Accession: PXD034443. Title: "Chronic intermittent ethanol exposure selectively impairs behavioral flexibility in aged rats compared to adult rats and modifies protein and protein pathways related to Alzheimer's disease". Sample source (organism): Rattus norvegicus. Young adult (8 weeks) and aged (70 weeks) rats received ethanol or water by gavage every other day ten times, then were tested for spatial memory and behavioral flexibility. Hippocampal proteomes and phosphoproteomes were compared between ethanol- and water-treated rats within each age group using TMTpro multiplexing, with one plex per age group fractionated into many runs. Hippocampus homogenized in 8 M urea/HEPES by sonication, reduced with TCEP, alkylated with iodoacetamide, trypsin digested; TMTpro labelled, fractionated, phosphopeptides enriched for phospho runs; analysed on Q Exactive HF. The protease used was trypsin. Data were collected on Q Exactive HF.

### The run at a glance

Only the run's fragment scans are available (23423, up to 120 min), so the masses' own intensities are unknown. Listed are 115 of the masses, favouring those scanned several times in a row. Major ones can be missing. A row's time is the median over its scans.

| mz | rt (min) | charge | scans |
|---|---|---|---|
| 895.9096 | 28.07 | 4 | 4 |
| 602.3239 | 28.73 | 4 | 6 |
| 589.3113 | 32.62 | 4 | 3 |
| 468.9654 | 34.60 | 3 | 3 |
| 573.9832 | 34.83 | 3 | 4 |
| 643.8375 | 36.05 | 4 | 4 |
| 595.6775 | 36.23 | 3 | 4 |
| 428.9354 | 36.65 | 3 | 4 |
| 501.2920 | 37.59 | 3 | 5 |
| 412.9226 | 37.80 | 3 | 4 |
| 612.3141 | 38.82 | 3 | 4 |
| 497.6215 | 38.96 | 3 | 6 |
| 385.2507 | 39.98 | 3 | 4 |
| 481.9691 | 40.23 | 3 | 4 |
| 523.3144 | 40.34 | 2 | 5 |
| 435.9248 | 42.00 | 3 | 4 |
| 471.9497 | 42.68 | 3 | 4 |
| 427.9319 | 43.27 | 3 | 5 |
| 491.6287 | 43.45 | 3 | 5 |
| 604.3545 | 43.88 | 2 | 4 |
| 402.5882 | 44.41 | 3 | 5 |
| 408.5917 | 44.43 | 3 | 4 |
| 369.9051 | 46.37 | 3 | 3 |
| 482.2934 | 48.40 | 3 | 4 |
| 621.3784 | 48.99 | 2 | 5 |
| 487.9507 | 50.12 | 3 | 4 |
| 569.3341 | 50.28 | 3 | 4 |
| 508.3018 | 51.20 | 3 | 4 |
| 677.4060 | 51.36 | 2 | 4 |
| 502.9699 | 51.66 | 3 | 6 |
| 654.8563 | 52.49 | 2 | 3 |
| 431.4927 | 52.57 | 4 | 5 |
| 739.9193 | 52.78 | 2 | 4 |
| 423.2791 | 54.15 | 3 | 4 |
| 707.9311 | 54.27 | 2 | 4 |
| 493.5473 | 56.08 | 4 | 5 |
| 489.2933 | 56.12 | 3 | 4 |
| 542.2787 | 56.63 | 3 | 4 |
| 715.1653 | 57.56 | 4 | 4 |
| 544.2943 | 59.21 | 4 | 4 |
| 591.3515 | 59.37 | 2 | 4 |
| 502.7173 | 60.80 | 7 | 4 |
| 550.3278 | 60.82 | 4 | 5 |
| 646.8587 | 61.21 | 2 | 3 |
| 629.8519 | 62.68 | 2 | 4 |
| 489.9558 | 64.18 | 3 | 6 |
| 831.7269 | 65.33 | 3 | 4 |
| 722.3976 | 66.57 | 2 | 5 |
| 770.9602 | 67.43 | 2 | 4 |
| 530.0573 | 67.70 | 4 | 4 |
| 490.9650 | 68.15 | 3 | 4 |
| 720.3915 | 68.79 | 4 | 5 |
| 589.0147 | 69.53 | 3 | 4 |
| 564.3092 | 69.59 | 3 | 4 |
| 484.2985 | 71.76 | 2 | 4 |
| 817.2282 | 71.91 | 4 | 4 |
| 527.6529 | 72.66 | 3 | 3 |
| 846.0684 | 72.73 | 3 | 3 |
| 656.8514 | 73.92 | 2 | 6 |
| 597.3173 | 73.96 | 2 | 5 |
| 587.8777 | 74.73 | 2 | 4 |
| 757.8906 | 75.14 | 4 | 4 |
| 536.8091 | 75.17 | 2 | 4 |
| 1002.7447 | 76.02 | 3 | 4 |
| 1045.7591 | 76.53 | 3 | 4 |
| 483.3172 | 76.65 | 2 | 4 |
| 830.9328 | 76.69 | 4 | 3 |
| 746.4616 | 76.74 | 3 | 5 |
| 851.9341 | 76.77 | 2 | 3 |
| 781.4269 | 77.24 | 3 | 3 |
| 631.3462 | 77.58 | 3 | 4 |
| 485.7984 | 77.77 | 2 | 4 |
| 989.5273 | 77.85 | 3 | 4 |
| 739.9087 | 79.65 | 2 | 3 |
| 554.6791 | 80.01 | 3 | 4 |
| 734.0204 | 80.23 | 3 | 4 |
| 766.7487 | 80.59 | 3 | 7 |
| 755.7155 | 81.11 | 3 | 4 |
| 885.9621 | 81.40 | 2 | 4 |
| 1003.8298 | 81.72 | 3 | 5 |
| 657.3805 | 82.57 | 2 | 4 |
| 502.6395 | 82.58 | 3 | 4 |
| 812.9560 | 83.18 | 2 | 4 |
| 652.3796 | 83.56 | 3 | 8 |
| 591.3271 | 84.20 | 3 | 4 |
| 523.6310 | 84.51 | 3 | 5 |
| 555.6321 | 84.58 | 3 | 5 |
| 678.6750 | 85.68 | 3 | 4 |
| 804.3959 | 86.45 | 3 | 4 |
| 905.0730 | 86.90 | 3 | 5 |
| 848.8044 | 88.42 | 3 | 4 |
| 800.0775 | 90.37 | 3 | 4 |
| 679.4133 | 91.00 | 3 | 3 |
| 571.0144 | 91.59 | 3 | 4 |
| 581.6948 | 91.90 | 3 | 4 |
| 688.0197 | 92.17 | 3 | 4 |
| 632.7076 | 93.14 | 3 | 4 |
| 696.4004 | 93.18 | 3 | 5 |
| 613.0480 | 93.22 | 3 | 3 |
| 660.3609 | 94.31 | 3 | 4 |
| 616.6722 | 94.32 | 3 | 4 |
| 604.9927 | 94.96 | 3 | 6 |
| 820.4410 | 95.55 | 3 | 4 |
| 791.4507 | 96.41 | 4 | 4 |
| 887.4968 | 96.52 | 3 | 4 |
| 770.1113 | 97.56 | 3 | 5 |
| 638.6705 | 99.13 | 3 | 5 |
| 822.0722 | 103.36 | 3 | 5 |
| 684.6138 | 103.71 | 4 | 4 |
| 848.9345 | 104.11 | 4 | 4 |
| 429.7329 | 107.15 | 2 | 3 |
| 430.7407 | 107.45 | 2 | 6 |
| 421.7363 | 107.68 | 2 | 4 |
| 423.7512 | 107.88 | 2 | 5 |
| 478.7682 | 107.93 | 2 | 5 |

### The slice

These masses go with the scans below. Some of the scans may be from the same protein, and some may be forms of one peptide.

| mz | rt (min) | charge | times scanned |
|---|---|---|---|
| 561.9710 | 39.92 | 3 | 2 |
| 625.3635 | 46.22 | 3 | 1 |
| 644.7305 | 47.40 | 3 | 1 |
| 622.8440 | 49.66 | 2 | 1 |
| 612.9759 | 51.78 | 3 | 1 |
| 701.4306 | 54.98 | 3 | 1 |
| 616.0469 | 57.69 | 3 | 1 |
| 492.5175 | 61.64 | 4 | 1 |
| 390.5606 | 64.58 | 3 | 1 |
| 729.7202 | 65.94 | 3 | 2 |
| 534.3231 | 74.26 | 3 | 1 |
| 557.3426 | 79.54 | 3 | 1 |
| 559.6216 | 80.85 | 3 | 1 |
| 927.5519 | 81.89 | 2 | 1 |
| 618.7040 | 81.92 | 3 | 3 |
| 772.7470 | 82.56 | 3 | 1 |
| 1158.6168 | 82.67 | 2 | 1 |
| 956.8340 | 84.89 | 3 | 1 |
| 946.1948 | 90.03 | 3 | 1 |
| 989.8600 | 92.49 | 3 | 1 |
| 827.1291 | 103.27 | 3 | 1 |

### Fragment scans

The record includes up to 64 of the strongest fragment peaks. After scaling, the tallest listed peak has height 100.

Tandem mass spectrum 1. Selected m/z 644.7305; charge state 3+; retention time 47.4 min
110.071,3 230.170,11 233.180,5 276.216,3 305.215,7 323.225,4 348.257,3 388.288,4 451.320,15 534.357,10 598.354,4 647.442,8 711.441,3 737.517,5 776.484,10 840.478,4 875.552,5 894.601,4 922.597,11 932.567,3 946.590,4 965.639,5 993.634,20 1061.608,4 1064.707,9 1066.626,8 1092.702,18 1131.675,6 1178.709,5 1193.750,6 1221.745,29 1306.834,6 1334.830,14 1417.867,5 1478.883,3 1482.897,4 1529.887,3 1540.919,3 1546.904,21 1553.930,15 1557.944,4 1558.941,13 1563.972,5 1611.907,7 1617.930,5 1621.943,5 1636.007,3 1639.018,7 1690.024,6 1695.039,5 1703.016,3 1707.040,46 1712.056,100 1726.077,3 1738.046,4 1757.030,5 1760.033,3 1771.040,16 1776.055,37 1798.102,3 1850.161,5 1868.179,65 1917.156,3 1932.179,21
Best candidate: (tmtpro)-K(tmtpro)GQAVELM(ox)K(tmtpro)
ID confidence: 0.99
From: Protein phosphatase 1E (Ppm1e, Q80Z30)
What each peak is:
- 305.22: whole tag
- 451.32: y(1)
- 534.36: y(2)-CH4SO
- 598.35: y(2)
- 647.44: y(3)-CH4SO
- 711.44: y(3)
- 737.52: b(1)
- 776.48: y(4)-CH4SO
- 840.48: y(4)
- 875.55: y(5)-CH4SO
- 894.60: a(3)
- 922.60: b(3)
- 946.59: y(6)-CH4SO
- 965.64: a(4)
- 993.63: b(4)
- 1064.71: a(5)
- 1092.70: b(5)
- 1131.68: y(8)-CH4SO
- 1193.75: a(6)
- 1221.75: b(6)
- 1306.83: a(7)
- 1334.83: b(7)
- 1417.87: b(8)-CH4SO
- 1932.18: prec

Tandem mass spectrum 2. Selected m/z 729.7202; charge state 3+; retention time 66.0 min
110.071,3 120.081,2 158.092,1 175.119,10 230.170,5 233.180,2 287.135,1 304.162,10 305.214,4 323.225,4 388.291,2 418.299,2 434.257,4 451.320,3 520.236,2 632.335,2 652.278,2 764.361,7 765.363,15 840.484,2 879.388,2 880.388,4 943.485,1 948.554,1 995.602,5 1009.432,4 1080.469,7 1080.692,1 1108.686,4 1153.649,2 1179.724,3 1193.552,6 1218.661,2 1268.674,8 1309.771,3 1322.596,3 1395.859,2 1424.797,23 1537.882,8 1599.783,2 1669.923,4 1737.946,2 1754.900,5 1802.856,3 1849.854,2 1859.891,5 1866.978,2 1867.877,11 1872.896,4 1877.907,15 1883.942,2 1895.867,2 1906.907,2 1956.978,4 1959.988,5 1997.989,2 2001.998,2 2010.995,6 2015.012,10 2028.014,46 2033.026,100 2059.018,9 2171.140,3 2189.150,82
Best candidate: (tmtpro)-EK(tmtpro)ELAEDIMSEER
ID confidence: 0.90
From: Tetratricopeptide repeat protein 19, mitochondrial (Ttc19, D4A6D7)
What each peak is:
- 158.09: y(1)-NH3
- 175.12: y(1)
- 287.14: y(2)-NH3
- 304.16: y(2)
- 305.21: whole tag
- 434.26: b(1)
- 520.24: y(4)
- 764.36: y(6)
- 879.39: y(7)
- 995.60: b(3)
- 1080.69: a(4)
- 1108.69: b(4)
- 1179.72: b(5)
- 1866.98: b(11)-NH3

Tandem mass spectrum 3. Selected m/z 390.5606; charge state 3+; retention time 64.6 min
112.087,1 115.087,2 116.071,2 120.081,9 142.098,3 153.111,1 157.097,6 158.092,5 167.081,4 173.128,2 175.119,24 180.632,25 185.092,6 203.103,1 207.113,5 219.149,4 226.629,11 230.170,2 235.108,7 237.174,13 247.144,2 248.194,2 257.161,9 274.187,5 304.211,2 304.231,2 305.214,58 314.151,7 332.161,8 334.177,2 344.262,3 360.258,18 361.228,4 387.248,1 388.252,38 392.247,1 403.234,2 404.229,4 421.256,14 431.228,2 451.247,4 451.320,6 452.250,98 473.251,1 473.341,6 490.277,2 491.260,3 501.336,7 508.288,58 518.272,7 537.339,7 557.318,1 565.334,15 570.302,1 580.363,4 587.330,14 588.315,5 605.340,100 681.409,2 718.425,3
Best candidate: (tmtpro)-M(ox)LPSFVR
ID confidence: 0.99
From: Hexokinase-1 (Hk1, P05708)
What each peak is:
- 112.09: immonium R-NH3
- 120.08: immonium F
- 157.10: PS-CO internal
- 158.09: y(1)-NH3
- 167.08: PS-H2O internal
- 175.12: y(1)
- 185.09: PS internal
- 207.11: SF-CO internal
- 219.15: FV-CO internal
- 235.11: SF internal
- 247.14: FV internal
- 257.16: y(2)-NH3
- 274.19: y(2)
- 305.21: whole tag
- 314.15: PSF-H2O internal
- 332.16: PSF internal
- 334.18: SFV internal
- 404.23: y(3)-NH3
- 421.26: y(3)
- 431.23: PSFV internal
- 452.25: b(1)
- 490.28: y(4)-H2O
- 491.26: y(4)-NH3
- 501.34: b(2)-CH4SO
- 508.29: y(4)
- 537.34: a(2)
- 565.33: b(2)
- 587.33: y(5)-H2O
- 588.32: y(5)-NH3
- 605.34: y(5)
- 718.43: y(6)

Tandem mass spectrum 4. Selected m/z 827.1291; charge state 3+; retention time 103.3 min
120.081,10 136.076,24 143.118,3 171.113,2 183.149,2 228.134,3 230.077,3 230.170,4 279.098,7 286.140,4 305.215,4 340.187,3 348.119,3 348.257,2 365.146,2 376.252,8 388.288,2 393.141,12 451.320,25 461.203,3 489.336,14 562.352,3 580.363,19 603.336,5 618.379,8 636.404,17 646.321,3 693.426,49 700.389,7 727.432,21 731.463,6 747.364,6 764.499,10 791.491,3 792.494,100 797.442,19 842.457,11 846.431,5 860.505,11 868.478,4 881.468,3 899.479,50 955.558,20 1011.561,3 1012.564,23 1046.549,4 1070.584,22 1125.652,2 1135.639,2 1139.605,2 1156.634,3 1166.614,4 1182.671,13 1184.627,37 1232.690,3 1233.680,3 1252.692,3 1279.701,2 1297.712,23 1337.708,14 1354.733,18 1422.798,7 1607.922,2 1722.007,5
Best candidate: (tmtpro)-ALFGVYDNIGILGDFEK(tmtpro)
ID confidence: 0.99
From: Large ribosomal subunit protein mL51 (Mrpl51, A0ABK0LVP0)
What each peak is:
- 120.08: immonium F
- 136.08: immonium Y
- 143.12: IG-CO internal
- 171.11: IG internal
- 228.13: NI internal
- 230.08: DN internal
- 279.10: YD internal
- 286.14: LGD internal
- 305.22: whole tag
- 348.26: a(1)
- 376.25: b(1)
- 393.14: YDN internal
- 451.32: y(1)
- 489.34: b(2)
- 562.35: y(2)-H2O
- 580.36: y(2)
- 636.40: b(3)
- 693.43: b(4)
- 727.43: y(3)
- 764.50: a(5)
- 792.49: b(5)
- 842.46: y(4)
- 881.47: y(5)-H2O
- 899.48: y(5)
- 955.56: b(6)
- 1012.56: y(6)
- 1070.58: b(7)
- 1125.65: y(7)
- 1156.63: a(8)
- 1166.61: b(8)-H2O
- 1182.67: y(8)
- 1184.63: b(8)
- 1279.70: b(9)-H2O
- 1297.71: b(9)
- 1337.71: b(10)-NH3
- 1354.73: b(10)

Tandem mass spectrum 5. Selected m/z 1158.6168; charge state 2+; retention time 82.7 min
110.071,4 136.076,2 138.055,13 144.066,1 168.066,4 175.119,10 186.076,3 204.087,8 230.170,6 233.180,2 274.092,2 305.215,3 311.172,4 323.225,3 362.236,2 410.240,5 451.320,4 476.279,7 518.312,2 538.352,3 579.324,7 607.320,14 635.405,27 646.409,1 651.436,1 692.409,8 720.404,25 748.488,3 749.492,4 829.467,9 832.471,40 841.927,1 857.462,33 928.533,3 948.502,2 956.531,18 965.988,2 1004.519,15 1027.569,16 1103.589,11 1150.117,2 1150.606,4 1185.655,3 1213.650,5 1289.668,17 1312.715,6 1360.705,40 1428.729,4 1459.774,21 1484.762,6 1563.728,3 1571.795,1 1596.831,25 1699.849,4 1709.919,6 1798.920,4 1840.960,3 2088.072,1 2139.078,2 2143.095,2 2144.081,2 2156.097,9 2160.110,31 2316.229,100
Best candidate: (tmtpro)-GNMLHVAWVGDSQVMLVR
ID confidence: 0.99
From: Protein phosphatase 1E (Ppm1e, Q80Z30)
What each peak is:
- 110.07: immonium H
- 175.12: y(1)
- 305.22: whole tag
- 362.24: b(1)
- 476.28: b(2)
- 518.31: y(4)
- 579.32: a(3)
- 607.32: b(3)
- 692.41: a(4)
- 720.40: b(4)
- 829.47: a(5)
- 832.47: y(7)
- 857.46: b(5)
- 928.53: a(6)
- 956.53: b(6)
- 1004.52: y(9)
- 1027.57: b(7)
- 1103.59: y(10)
- 1185.66: a(8)
- 1213.65: b(8)
- 1289.67: y(11)
- 1312.72: b(9)
- 1360.71: y(12)
- 1459.77: y(13)
- 1484.76: b(11)
- 1571.80: b(12)
- 1596.83: y(14)
- 1699.85: b(13)
- 1709.92: y(15)
- 1798.92: b(14)
- 1840.96: y(16)
- 2316.23: prec

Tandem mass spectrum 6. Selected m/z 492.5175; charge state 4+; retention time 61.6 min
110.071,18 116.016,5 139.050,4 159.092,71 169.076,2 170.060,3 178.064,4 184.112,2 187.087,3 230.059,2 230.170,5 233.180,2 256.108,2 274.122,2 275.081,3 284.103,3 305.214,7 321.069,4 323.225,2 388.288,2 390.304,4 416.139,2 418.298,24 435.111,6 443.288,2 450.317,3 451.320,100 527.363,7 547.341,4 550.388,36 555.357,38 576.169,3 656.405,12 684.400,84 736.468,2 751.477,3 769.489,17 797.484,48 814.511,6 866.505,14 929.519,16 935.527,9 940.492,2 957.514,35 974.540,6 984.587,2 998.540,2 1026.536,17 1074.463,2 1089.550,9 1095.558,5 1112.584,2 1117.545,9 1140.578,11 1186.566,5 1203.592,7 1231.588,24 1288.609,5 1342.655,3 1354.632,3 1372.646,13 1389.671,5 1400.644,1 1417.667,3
Best candidate: (tmtpro)-LHEIC(cam)C(cam)NWVK(tmtpro)
ID confidence: 0.99
From: Protein phosphatase 1E (Ppm1e, Q80Z30)
What each peak is:
- 110.07: immonium H
- 159.09: immonium W
- 274.12: IC(cam) internal
- 275.08: C(cam)N internal
- 305.21: whole tag
- 321.07: C(cam)C(cam) internal
- 390.30: a(1)
- 418.30: b(1)
- 435.11: C(cam)C(cam)N internal
- 451.32: y(1)
- 527.36: a(2)
- 550.39: y(2)
- 555.36: b(2)
- 656.41: a(3)
- 684.40: b(3)
- 736.47: y(3)
- 769.49: a(4)
- 797.48: b(4)
- 929.52: a(5)
- 957.51: b(5)
- 1089.55: a(6)
- 1117.55: b(6)
- 1203.59: a(7)
- 1231.59: b(7)
- 1389.67: a(8)
- 1400.64: b(8)-NH3
- 1417.67: b(8)

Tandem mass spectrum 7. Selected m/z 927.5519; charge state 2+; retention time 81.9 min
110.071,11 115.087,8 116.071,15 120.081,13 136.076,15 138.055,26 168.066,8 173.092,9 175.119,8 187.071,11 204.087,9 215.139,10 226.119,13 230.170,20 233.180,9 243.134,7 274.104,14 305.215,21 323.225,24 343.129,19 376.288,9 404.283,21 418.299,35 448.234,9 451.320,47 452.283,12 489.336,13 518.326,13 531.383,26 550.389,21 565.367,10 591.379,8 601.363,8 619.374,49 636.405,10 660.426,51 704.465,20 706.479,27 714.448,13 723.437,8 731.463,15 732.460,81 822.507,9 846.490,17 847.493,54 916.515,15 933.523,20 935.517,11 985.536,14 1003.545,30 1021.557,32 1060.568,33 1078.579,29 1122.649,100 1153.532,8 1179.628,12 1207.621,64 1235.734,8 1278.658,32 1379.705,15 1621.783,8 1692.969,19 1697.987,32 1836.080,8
Best candidate: (tmtpro)-VNTIPGFDGVVK(tmtpro)
ID confidence: 0.99
From: Propionyl-CoA carboxylase alpha chain, mitochondrial (Pcca, A0A8I6A8G9)
What each peak is:
- 120.08: immonium F
- 305.22: whole tag
- 376.29: a(1)
- 404.28: b(1)
- 451.32: y(1)
- 518.33: b(2)
- 550.39: y(2)
- 591.38: a(3)
- 601.36: b(3)-H2O
- 619.37: b(3)
- 704.47: a(4)
- 706.48: y(4)
- 714.45: b(4)-H2O
- 732.46: b(4)
- 1122.65: y(8)
- 1235.73: y(9)
Probable co-eluting peptide: (tmtpro)-LLEADSSGEATGDSVP (2+, m/z 926.46): y(1) 116.07, y(2) 215.14, b(2) 531.38, b(3) 660.43, b(4) 731.46, b(5) 846.49, b(6) 933.52

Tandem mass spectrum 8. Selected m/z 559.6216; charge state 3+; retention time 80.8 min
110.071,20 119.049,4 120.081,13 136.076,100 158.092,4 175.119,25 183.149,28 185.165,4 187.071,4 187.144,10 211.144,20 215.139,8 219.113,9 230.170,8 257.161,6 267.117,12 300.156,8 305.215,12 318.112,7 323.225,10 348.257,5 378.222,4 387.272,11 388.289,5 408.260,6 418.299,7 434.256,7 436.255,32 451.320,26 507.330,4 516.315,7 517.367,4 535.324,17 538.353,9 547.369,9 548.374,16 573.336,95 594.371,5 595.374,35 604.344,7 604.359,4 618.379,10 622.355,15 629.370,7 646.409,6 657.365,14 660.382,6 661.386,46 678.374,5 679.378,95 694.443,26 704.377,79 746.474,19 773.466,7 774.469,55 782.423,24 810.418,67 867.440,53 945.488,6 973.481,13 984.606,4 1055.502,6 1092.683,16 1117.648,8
Best candidate: (tmtpro)-MVSGMYMGELVR
ID confidence: 0.99
From: Hexokinase-1 (Hk1, P05708)
What each peak is:
- 136.08: immonium Y
- 158.09: y(1)-NH3
- 175.12: y(1)
- 187.07: GE internal
- 257.16: y(2)-NH3
- 300.16: GEL internal
- 305.22: whole tag
- 318.11: MGE internal
- 387.27: y(3)
- 408.26: a(1)
- 436.26: b(1)
- 507.33: a(2)
- 516.32: y(4)
- 535.32: b(2)
- 573.34: y(5)
- 604.34: b(3)-H2O
- 622.36: b(3)
- 679.38: b(4)
- 704.38: y(6)
- 782.42: a(5)
- 810.42: b(5)
- 867.44: y(7)
- 945.49: a(6)
- 973.48: b(6)
- 1055.50: y(9)

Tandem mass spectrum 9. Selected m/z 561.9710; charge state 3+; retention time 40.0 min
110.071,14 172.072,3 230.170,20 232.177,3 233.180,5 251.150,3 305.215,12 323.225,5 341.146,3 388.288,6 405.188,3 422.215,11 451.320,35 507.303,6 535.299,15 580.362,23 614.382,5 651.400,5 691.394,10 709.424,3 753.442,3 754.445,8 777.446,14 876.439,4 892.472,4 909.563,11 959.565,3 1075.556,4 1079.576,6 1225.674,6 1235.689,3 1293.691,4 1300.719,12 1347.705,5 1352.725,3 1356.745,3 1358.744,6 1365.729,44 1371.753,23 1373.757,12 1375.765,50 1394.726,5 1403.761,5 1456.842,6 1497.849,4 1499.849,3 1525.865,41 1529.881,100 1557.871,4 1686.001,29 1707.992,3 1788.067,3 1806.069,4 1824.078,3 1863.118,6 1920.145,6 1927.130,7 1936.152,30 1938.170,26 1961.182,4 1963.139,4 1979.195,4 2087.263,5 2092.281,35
Best candidate: NGLHLPQDTQEK(tmtpro)
ID confidence: 0.90
From: Thimet oligopeptidase (Thop1, P24155)
What each peak is:
- 110.07: immonium H
- 172.07: b(2)
- 305.22: whole tag
- 405.19: b(4)-NH3
- 422.22: b(4)
- 451.32: y(1)
- 507.30: a(5)
- 535.30: b(5)
- 580.36: y(2)
- 691.39: y(3)-NH3

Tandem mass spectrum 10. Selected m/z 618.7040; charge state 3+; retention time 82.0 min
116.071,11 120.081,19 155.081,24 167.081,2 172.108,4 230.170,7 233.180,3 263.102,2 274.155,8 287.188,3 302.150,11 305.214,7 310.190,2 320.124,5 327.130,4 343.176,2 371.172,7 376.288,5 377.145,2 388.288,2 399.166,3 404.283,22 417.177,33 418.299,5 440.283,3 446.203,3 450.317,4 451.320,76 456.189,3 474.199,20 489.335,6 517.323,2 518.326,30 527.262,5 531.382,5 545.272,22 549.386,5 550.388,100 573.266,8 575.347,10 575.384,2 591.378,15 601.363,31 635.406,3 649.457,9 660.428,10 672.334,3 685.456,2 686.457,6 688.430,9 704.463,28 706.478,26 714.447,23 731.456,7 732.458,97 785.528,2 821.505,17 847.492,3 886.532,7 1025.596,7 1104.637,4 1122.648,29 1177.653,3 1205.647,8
Same neutral mass as scan 7, at another charge and at about the same time. Shared peaks include that scan's b(1), b(2), b(4), y(1), y(2), y(4) and y(8).
Best candidate: (tmtpro)-VNTIPGFDGVVK(tmtpro)
ID confidence: 0.99
From: Propionyl-CoA carboxylase alpha chain, mitochondrial (Pcca, A0A8I6A8G9)
What each peak is:
- 120.08: immonium F
- 155.08: PG internal
- 263.10: FD internal
- 302.15: PGF internal
- 305.21: whole tag
- 320.12: GFD internal
- 376.29: a(1)
- 377.15: GFDG internal
- 404.28: b(1)
- 417.18: PGFD internal
- 451.32: y(1)
- 474.20: PGFDG internal
- 518.33: b(2)
- 550.39: y(2)
- 573.27: PGFDGV internal
- 591.38: a(3)
- 601.36: b(3)-H2O
- 649.46: y(3)
- 704.46: a(4)
- 706.48: y(4)
- 714.45: b(4)-H2O
- 732.46: b(4)
- 821.51: y(5)
- 886.53: b(6)
- 1025.60: y(7)
- 1104.64: y(8)-H2O
- 1122.65: y(8)
- 1177.65: a(9)
- 1205.65: b(9)

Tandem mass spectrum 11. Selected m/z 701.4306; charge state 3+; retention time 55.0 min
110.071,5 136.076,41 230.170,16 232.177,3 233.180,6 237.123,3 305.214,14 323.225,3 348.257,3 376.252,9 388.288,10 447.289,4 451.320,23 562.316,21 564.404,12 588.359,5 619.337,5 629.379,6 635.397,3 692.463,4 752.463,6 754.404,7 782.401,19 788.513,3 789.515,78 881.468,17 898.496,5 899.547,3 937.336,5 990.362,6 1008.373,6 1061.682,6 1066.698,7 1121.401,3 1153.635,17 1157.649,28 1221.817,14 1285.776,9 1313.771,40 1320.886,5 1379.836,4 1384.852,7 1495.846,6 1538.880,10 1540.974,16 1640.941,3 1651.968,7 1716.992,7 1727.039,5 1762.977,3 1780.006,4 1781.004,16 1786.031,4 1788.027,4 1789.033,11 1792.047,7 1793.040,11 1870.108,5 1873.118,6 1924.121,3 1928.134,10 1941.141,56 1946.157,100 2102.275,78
Best candidate: (tmtpro)-AADGYVK(tmtpro)PQIK(tmtpro)
ID confidence: 0.99
From: Signal transducer and activator of transcription 5B (Stat5b, P52632)
What each peak is:
- 136.08: immonium Y
- 305.21: whole tag
- 348.26: a(1)
- 376.25: b(1)
- 447.29: b(2)
- 451.32: y(1)
- 562.32: b(3)
- 564.40: y(2)
- 619.34: b(4)
- 692.46: y(3)
- 752.46: GYVK(tmtpro) internal
- 754.40: a(5)
- 782.40: b(5)
- 789.52: y(4)
- 881.47: b(6)
- 1221.82: y(5)
- 1285.78: a(7)
- 1313.77: b(7)
- 1320.89: y(6)
- 1538.88: b(9)
- 1540.97: y(8)
- 1651.97: b(10)
- 1727.04: y(10)
- 2102.28: prec

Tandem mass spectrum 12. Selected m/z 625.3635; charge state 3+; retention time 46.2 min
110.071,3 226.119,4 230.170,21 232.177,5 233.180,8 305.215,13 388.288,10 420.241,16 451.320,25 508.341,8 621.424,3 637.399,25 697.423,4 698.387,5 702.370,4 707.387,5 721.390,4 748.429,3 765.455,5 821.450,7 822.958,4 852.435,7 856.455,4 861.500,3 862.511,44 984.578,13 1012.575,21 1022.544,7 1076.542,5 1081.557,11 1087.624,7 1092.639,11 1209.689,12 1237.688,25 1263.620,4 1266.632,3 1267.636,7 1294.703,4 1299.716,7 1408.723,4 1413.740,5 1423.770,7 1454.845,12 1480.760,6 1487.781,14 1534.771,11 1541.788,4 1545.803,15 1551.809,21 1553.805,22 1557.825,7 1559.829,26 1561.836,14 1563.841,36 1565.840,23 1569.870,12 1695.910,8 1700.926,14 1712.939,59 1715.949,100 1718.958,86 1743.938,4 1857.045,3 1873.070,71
Best candidate: (tmtpro)-DK(tmtpro)C(cam)PQWK(tmtpro)
ID confidence: 0.99
From: H(+)/Cl(-) exchange transporter 3 (Clcn3, P51792)
What each peak is:
- 305.22: whole tag
- 420.24: b(1)
- 451.32: y(1)
- 637.40: y(2)
- 748.43: y(3)-NH3
- 765.46: y(3)
- 862.51: y(4)
- 984.58: a(3)
- 1012.58: b(3)
- 1022.54: y(5)
- 1209.69: a(5)
- 1237.69: b(5)
- 1423.77: b(6)
- 1454.85: y(6)

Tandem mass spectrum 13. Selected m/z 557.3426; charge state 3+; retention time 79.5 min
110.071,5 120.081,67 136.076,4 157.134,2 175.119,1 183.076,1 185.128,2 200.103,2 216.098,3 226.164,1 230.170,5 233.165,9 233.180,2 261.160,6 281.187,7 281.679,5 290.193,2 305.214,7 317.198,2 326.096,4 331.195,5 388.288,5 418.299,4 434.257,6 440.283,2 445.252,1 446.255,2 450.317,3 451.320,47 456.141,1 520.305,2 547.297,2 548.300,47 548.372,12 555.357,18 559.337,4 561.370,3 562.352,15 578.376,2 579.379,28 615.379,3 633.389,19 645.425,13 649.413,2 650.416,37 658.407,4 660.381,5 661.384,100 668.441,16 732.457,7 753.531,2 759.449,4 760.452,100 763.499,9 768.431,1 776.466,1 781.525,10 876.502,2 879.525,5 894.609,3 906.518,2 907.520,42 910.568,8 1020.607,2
Best candidate: (tmtpro)-ENLVFLAQK(tmtpro)
ID confidence: 0.99
From: Signal transducer and activator of transcription 5B (Stat5b, P52632) (or a close relative)
What each peak is:
- 120.08: immonium F
- 157.13: LA-CO internal
- 185.13: LA internal
- 200.10: AQ internal
- 226.16: y(1)²⁺
- 233.17: FL-CO internal
- 261.16: FL internal
- 281.68: y(2)-NH3²⁺
- 290.19: y(2)²⁺
- 305.21: whole tag
- 317.20: y(3)-NH3²⁺
- 434.26: b(1)
- 451.32: y(1)
- 520.31: a(2)
- 548.30: b(2)
- 561.37: y(2)-H2O
- 562.35: y(2)-NH3
- 579.38: y(2)
- 633.39: a(3)
- 650.42: y(3)
- 661.38: b(3)
- 732.46: a(4)
- 760.45: b(4)
- 763.50: y(4)
- 879.53: a(5)
- 907.52: b(5)
- 910.57: y(5)
- 1020.61: b(6)

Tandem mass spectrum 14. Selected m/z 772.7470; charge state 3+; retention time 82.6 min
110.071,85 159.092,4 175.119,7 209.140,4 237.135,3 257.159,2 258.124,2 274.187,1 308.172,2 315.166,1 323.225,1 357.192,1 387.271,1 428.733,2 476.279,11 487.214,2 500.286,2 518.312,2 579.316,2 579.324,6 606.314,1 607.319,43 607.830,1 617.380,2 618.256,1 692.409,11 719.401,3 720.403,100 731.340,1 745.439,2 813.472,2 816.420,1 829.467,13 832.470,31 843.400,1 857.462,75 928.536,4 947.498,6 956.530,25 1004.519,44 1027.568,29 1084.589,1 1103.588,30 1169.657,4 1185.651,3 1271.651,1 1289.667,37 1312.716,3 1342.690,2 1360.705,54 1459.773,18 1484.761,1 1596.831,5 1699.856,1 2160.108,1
Same neutral mass as scan 5, in a different charge state and at about the same time. Shared peaks include scan 5's y(4), y(7), y(9), y(10), y(11), y(12), y(13) and y(14).
Best candidate: (tmtpro)-GNMLHVAWVGDSQVMLVR
ID confidence: 0.99
From: Protein phosphatase 1E (Ppm1e, Q80Z30)
What each peak is:
- 110.07: immonium H
- 159.09: immonium W
- 175.12: y(1)
- 209.14: HV-CO internal
- 237.14: HV internal
- 257.16: y(2)-NH3
- 258.12: AW internal
- 274.19: y(2)
- 308.17: HVA internal
- 315.17: SQV internal
- 357.19: VAW internal
- 387.27: y(3)
- 476.28: b(2)
- 518.31: y(4)
- 579.32: a(3)
- 607.32: b(3)
- 617.38: y(5)
- 692.41: a(4)
- 720.40: b(4)
- 745.44: y(6)
- 829.47: a(5)
- 832.47: y(7)
- 857.46: b(5)
- 928.54: a(6)
- 947.50: y(8)
- 956.53: b(6)
- 1004.52: y(9)
- 1027.57: b(7)
- 1103.59: y(10)
- 1271.65: y(11)-H2O
- 1289.67: y(11)
- 1312.72: b(9)
- 1342.69: y(12)-H2O
- 1360.71: y(12)
- 1459.77: y(13)
- 1484.76: b(11)
- 1596.83: y(14)
- 1699.86: b(13)

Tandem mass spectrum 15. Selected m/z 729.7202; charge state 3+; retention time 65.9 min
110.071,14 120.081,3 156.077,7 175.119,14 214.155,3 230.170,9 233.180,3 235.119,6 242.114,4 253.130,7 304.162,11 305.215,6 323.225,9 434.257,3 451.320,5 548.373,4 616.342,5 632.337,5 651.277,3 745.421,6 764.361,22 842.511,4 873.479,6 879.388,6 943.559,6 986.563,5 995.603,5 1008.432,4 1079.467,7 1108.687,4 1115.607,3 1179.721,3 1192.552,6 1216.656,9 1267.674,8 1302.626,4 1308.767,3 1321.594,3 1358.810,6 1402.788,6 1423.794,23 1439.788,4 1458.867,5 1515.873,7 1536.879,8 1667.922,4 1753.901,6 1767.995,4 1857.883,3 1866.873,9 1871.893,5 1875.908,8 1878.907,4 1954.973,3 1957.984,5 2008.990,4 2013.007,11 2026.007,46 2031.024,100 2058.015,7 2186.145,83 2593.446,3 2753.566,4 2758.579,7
The same precursor as scan 2 and at about the same time. Shared peaks include scan 2's b(1), b(3), b(4), b(5), y(1), y(2), y(6) and y(7).
Best candidate: (tmtpro)-EK(tmtpro)ELAEDIMSEER
ID confidence: 0.99
From: Tetratricopeptide repeat protein 19, mitochondrial (Ttc19, D4A6D7)
What each peak is:
- 175.12: y(1)
- 304.16: y(2)
- 305.22: whole tag
- 434.26: b(1)
- 651.28: y(5)
- 764.36: y(6)
- 879.39: y(7)
- 995.60: b(3)
- 1008.43: y(8)
- 1079.47: y(9)
- 1108.69: b(4)
- 1179.72: b(5)
- 1192.55: y(10)
- 1308.77: b(6)
- 1321.59: y(11)
- 1423.79: b(7)
- 1536.88: b(8)
- 1667.92: b(9)
- 1753.90: y(12)

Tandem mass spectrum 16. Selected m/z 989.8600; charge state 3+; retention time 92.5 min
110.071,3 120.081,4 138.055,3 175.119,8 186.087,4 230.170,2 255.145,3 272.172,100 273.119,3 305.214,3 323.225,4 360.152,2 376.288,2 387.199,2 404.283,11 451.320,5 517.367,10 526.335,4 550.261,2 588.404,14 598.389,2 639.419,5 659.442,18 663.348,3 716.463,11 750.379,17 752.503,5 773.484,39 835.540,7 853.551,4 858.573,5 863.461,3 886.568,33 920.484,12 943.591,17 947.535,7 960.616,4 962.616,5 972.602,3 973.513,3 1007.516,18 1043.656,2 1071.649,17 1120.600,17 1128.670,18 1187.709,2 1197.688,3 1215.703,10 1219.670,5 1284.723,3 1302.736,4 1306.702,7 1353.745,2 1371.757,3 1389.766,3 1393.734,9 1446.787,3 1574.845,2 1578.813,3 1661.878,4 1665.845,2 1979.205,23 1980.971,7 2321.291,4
Best candidate: (tmtpro)-VLAAGGLGQGSSSGQSSVLSGISLYDPR
ID confidence: 0.99
From: Zinc finger CCCH-type containing 4 (Zc3h4, A0A8I6G746)
What each peak is:
- 175.12: y(1)
- 186.09: GQ internal
- 255.15: y(2)-NH3
- 272.17: y(2)
- 273.12: QGS internal
- 305.21: whole tag
- 360.15: QGSS internal
- 376.29: a(1)
- 387.20: y(3)
- 404.28: b(1)
- 517.37: b(2)
- 550.26: y(4)
- 588.40: b(3)
- 659.44: b(4)
- 663.35: y(5)
- 716.46: b(5)
- 750.38: y(6)
- 773.48: b(6)
- 858.57: a(7)
- 863.46: y(7)
- 886.57: b(7)
- 920.48: y(8)
- 943.59: b(8)
- 1007.52: y(9)
- 1043.66: a(9)
- 1071.65: b(9)
- 1120.60: y(10)
- 1128.67: b(10)
- 1187.71: a(11)
- 1197.69: b(11)-H2O
- 1215.70: b(11)
- 1219.67: y(11)
- 1284.72: b(12)-H2O
- 1302.74: b(12)
- 1306.70: y(12)
- 1371.76: b(13)-H2O
- 1389.77: b(13)
- 1393.73: y(13)
- 1446.79: b(14)
- 1574.85: b(15)
- 1578.81: y(15)
- 1661.88: b(16)
- 1665.85: y(16)

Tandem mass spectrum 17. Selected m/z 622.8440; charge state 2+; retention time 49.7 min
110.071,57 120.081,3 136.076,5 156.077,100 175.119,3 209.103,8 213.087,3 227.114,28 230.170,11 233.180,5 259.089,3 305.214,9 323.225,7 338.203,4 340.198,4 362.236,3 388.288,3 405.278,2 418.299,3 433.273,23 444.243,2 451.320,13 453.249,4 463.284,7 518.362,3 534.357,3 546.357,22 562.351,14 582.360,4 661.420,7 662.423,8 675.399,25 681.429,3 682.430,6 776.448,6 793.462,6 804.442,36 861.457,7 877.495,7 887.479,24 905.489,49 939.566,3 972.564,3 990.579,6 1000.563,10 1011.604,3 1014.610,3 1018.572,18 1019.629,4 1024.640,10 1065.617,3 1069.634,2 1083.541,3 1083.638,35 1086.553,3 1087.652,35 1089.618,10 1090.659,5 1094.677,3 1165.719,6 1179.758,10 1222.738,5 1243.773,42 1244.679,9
Best candidate: (tmtpro)-QIEETLAH
ID confidence: 0.99
From: Hexokinase-1 (Hk1, P05708)
What each peak is:
- 110.07: immonium H
- 156.08: y(1)
- 209.10: y(2)-H2O
- 227.11: y(2)
- 305.21: whole tag
- 340.20: y(3)
- 405.28: a(1)
- 433.27: b(1)
- 518.36: a(2)
- 546.36: b(2)
- 675.40: b(3)
- 776.45: a(4)
- 804.44: b(4)
- 877.50: a(5)
- 887.48: b(5)-H2O
- 905.49: b(5)
- 990.58: a(6)
- 1000.56: b(6)-H2O
- 1018.57: b(6)
- 1089.62: b(7)
- 1244.68: prec

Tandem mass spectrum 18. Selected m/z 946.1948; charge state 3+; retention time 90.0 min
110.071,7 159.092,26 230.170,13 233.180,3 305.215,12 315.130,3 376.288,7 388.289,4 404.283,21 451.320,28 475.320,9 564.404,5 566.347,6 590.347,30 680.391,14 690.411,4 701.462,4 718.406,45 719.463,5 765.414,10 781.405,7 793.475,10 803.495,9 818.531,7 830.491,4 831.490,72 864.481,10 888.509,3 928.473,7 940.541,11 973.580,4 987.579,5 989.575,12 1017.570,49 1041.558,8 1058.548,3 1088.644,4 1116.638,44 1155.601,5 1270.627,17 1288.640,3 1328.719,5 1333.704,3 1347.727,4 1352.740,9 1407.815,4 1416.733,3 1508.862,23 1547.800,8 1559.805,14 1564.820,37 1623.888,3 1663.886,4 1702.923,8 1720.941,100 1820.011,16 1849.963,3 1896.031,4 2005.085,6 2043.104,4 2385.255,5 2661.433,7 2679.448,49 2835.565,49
Best candidate: not identified

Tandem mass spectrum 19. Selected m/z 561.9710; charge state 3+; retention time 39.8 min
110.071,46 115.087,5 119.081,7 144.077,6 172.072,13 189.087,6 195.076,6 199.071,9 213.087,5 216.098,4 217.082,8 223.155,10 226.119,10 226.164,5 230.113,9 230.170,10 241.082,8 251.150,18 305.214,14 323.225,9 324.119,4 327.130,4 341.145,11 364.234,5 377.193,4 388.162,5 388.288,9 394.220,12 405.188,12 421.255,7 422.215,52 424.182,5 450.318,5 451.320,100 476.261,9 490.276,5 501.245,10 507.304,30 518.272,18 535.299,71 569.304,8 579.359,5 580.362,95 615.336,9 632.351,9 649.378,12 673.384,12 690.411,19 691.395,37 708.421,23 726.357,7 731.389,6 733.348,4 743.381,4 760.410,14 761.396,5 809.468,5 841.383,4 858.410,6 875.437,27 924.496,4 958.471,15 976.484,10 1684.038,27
The same precursor as scan 9 and at about the same time. Shared peaks include that scan's b(2), b(4), b(5), y(1) and y(2).
Best candidate: NGLHLPQDTQEK(tmtpro)
ID confidence: 0.99
From: Thimet oligopeptidase (Thop1, P24155)
What each peak is:
- 110.07: immonium H
- 144.08: a(2)
- 172.07: b(2)
- 189.09: DT-CO internal
- 199.07: DT-H2O internal
- 217.08: DT internal
- 223.16: LH-CO internal
- 226.12: PQ internal
- 226.16: y(1)²⁺
- 230.11: TQ internal
- 251.15: LH internal
- 305.21: whole tag
- 341.15: PQD internal
- 364.23: LHL internal
- 394.22: a(4)
- 405.19: b(4)-NH3
- 421.26: GLHL internal
- 422.22: b(4)
- 451.32: y(1)
- 476.26: HLPQ internal
- 507.30: a(5)
- 518.27: b(5)-NH3
- 535.30: b(5)
- 580.36: y(2)
- 632.35: b(6)
- 690.41: y(3)-H2O
- 691.40: y(3)-NH3
- 708.42: y(3)
- 743.38: b(7)-NH3
- 760.41: b(7)
- 809.47: y(4)
- 858.41: b(8)-NH3
- 875.44: b(8)
- 924.50: y(5)
- 958.47: b(9)-H2O
- 976.48: b(9)

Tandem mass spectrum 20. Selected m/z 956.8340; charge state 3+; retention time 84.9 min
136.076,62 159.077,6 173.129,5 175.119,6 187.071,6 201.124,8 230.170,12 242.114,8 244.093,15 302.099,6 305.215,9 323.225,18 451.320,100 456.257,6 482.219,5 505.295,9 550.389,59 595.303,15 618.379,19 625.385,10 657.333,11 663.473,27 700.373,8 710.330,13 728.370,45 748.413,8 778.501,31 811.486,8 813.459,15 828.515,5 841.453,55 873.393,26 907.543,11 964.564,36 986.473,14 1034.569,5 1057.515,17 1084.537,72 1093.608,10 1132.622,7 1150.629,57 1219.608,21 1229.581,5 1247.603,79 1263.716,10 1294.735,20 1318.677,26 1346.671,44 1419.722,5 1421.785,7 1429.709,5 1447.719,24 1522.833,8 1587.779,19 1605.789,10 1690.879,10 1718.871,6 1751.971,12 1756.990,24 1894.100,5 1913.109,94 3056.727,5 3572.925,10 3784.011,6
Best candidate: RAEVSNAIDQYVTGTIGEGEDLVK(tmtpro)
ID confidence: 0.99
From: Bifunctional purine biosynthesis protein ATIC (Atic, O35567)
What each peak is:
- 136.08: immonium Y
- 159.08: TG internal
- 173.13: VT-CO internal
- 187.07: GE internal
- 201.12: VT internal
- 244.09: DQ internal
- 302.10: GED internal
- 305.22: whole tag
- 451.32: y(1)
- 456.26: b(4)
- 550.39: y(2)
- 657.33: b(6)
- 663.47: y(3)
- 700.37: a(7)
- 728.37: b(7)
- 778.50: y(4)
- 813.46: a(8)
- 841.45: b(8)
- 907.54: y(5)
- 964.56: y(6)
- 1084.54: b(10)
- 1093.61: y(7)
- 1132.62: y(8)-H2O
- 1150.63: y(8)
- 1219.61: a(11)
- 1247.60: b(11)
- 1263.72: y(9)
- 1318.68: a(12)
- 1346.67: b(12)
- 1419.72: a(13)
- 1421.79: y(11)
- 1429.71: b(13)-H2O
- 1447.72: b(13)
- 1522.83: y(12)
- 1587.78: b(15)-H2O
- 1605.79: b(15)
- 1690.88: a(16)
- 1718.87: b(16)

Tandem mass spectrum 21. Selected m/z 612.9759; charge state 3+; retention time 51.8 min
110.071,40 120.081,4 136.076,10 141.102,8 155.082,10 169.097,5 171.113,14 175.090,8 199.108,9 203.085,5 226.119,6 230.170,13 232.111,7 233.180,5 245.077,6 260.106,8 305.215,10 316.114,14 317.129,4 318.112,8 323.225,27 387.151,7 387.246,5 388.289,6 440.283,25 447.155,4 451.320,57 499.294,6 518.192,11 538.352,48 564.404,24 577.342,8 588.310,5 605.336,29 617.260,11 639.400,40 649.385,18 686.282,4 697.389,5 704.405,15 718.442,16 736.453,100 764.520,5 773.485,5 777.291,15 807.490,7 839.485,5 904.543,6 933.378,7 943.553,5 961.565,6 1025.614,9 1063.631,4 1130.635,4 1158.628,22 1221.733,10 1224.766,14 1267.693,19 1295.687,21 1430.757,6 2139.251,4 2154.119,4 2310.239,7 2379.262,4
Best candidate: MADEAVC(cam)VGPAPTSK(tmtpro)
ID confidence: 0.99
From: Propionyl-CoA carboxylase alpha chain, mitochondrial (Pcca, A0A8I6A8G9)
What each peak is:
- 141.10: PA-CO internal
- 155.08: GP internal
- 169.10: PA internal
- 171.11: AV internal
- 175.09: a(2)
- 199.11: PT internal
- 203.09: b(2)
- 226.12: GPA internal
- 232.11: VC(cam)-CO internal
- 245.08: DE internal
- 260.11: VC(cam) internal
- 305.22: whole tag
- 316.11: ADE internal
- 317.13: C(cam)VG internal
- 318.11: b(3)
- 387.15: ADEA internal
- 447.16: b(4)
- 451.32: y(1)
- 518.19: b(5)
- 538.35: y(2)
- 617.26: b(6)
- 639.40: y(3)
- 718.44: y(4)-H2O
- 736.45: y(4)
- 777.29: b(7)
- 807.49: y(5)
- 904.54: y(6)
- 933.38: b(9)
- 943.55: y(7)-H2O
- 961.57: y(7)

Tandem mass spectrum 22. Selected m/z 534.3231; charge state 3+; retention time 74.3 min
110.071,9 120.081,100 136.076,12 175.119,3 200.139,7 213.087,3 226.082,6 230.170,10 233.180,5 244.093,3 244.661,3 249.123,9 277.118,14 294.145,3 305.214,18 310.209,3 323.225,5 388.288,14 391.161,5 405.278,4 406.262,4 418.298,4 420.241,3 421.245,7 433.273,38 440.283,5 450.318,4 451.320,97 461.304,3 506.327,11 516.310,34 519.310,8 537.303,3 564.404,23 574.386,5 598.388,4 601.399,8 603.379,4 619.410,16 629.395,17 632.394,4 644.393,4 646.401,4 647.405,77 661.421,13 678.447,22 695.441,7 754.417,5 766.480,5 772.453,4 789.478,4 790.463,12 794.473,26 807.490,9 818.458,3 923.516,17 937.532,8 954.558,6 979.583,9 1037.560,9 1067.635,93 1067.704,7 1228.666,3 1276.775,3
Best candidate: (tmtpro)-QTIFENLK(tmtpro)
ID confidence: 0.99
From: Histone deacetylase 3 (Hdac3, Q6P6W3)
What each peak is:
- 120.08: immonium F
- 226.08: EN-H2O internal
- 244.09: EN internal
- 249.12: FE-CO internal
- 277.12: FE internal
- 305.21: whole tag
- 391.16: FEN internal
- 405.28: a(1)
- 433.27: b(1)
- 451.32: y(1)
- 506.33: a(2)
- 516.31: b(2)-H2O
- 564.40: y(2)
- 619.41: a(3)
- 629.40: b(3)-H2O
- 647.41: b(3)
- 661.42: y(3)-NH3
- 678.45: y(3)
- 766.48: a(4)
- 789.48: y(4)-H2O
- 790.46: y(4)-NH3
- 794.47: b(4)
- 807.49: y(4)
- 923.52: b(5)
- 937.53: y(5)-NH3
- 954.56: y(5)
- 1037.56: b(6)
- 1067.64: y(6)

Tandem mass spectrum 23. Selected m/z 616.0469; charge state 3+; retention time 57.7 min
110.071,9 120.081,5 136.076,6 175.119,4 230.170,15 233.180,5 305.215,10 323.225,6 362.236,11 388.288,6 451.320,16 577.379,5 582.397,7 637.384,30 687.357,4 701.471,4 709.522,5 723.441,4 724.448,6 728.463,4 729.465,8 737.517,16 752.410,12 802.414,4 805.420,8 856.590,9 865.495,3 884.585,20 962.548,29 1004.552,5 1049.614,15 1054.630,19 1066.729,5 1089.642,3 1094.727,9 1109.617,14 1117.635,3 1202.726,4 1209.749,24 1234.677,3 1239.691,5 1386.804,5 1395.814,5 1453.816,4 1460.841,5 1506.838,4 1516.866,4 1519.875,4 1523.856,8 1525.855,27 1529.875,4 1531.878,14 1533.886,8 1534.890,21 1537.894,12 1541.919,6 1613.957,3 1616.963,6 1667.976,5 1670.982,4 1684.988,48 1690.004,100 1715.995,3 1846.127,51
Best candidate: (tmtpro)-K(tmtpro)FPLDGEK(tmtpro)
ID confidence: 0.99
From: Krev interaction trapped protein 1 (Krit1, A6K277)
What each peak is:
- 120.08: immonium F
- 305.22: whole tag
- 451.32: y(1)
- 637.38: y(3)
- 709.52: a(1)
- 737.52: b(1)
- 752.41: y(4)
- 856.59: a(2)
- 865.50: y(5)
- 884.59: b(2)
- 962.55: y(6)
- 1066.73: a(4)
- 1094.73: b(4)
- 1109.62: y(7)
- 1209.75: b(5)
- 1395.81: b(7)
- 1846.13: prec

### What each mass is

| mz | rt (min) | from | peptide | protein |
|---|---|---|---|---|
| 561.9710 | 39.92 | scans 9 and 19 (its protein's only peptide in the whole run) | NGLHLPQDTQEK(tmtpro) | Thop1 (rests on one peptide) |
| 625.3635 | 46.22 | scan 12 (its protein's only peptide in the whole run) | (tmtpro)-DK(tmtpro)C(cam)PQWK(tmtpro) | Clcn3 (rests on one peptide) |
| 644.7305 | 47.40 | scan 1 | (tmtpro)-K(tmtpro)GQAVELM(ox)K(tmtpro) | Ppm1e |
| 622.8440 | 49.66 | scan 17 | (tmtpro)-QIEETLAH | Hk1 |
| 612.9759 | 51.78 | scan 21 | MADEAVC(cam)VGPAPTSK(tmtpro) | Pcca |
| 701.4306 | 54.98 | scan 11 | (tmtpro)-AADGYVK(tmtpro)PQIK(tmtpro) | Stat5b |
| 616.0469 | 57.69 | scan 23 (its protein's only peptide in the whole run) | (tmtpro)-K(tmtpro)FPLDGEK(tmtpro) | Krit1 (rests on one peptide) |
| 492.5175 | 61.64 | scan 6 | (tmtpro)-LHEIC(cam)C(cam)NWVK(tmtpro) | Ppm1e |
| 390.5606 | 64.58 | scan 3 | (tmtpro)-M(ox)LPSFVR | Hk1 |
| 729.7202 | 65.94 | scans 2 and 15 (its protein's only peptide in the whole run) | (tmtpro)-EK(tmtpro)ELAEDIMSEER | Ttc19 (rests on one peptide) |
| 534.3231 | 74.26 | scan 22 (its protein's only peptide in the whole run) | (tmtpro)-QTIFENLK(tmtpro) | Hdac3 (rests on one peptide) |
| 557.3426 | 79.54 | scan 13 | (tmtpro)-ENLVFLAQK(tmtpro) | Stat5b (or a close relative) |
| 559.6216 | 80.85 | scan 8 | (tmtpro)-MVSGMYMGELVR | Hk1 |
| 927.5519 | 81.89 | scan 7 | (tmtpro)-VNTIPGFDGVVK(tmtpro) | Pcca |
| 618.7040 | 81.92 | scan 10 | (tmtpro)-VNTIPGFDGVVK(tmtpro) | Pcca |
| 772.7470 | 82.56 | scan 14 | (tmtpro)-GNMLHVAWVGDSQVMLVR | Ppm1e |
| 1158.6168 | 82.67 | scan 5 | (tmtpro)-GNMLHVAWVGDSQVMLVR | Ppm1e |
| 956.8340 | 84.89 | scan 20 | RAEVSNAIDQYVTGTIGEGEDLVK(tmtpro) | Atic |
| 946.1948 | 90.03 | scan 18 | unassigned | - |
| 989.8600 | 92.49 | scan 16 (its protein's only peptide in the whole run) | (tmtpro)-VLAAGGLGQGSSSGQSSVLSGISLYDPR | Zc3h4 (rests on one peptide) |
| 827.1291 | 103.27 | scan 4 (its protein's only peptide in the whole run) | (tmtpro)-ALFGVYDNIGILGDFEK(tmtpro) | Mrpl51 (rests on one peptide) |

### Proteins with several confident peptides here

- Scans 1, 5, 6 and 14: 3 peptides of Protein phosphatase 1E (Ppm1e, Q80Z30). These scans cover residues 206-215 and 336-362 of its 750 residues.
- Scans 3, 8 and 17: 3 peptides of Hexokinase-1 (Hk1, P05708). These scans cover residues 296-307, 469-476 and 511-517 of its 918 residues.
- Scans 7, 10 and 21: 2 peptides of Propionyl-CoA carboxylase alpha chain, mitochondrial (Pcca, A0A8I6A8G9). These scans cover residues 116-130 and 200-211 of its 739 residues.
- Scans 11 and 13: 2 peptides of Signal transducer and activator of transcription 5B (Stat5b, P52632). These scans cover residues 528-536 and 695-705 of its 786 residues. 1 of the peptides could also come from a close relative.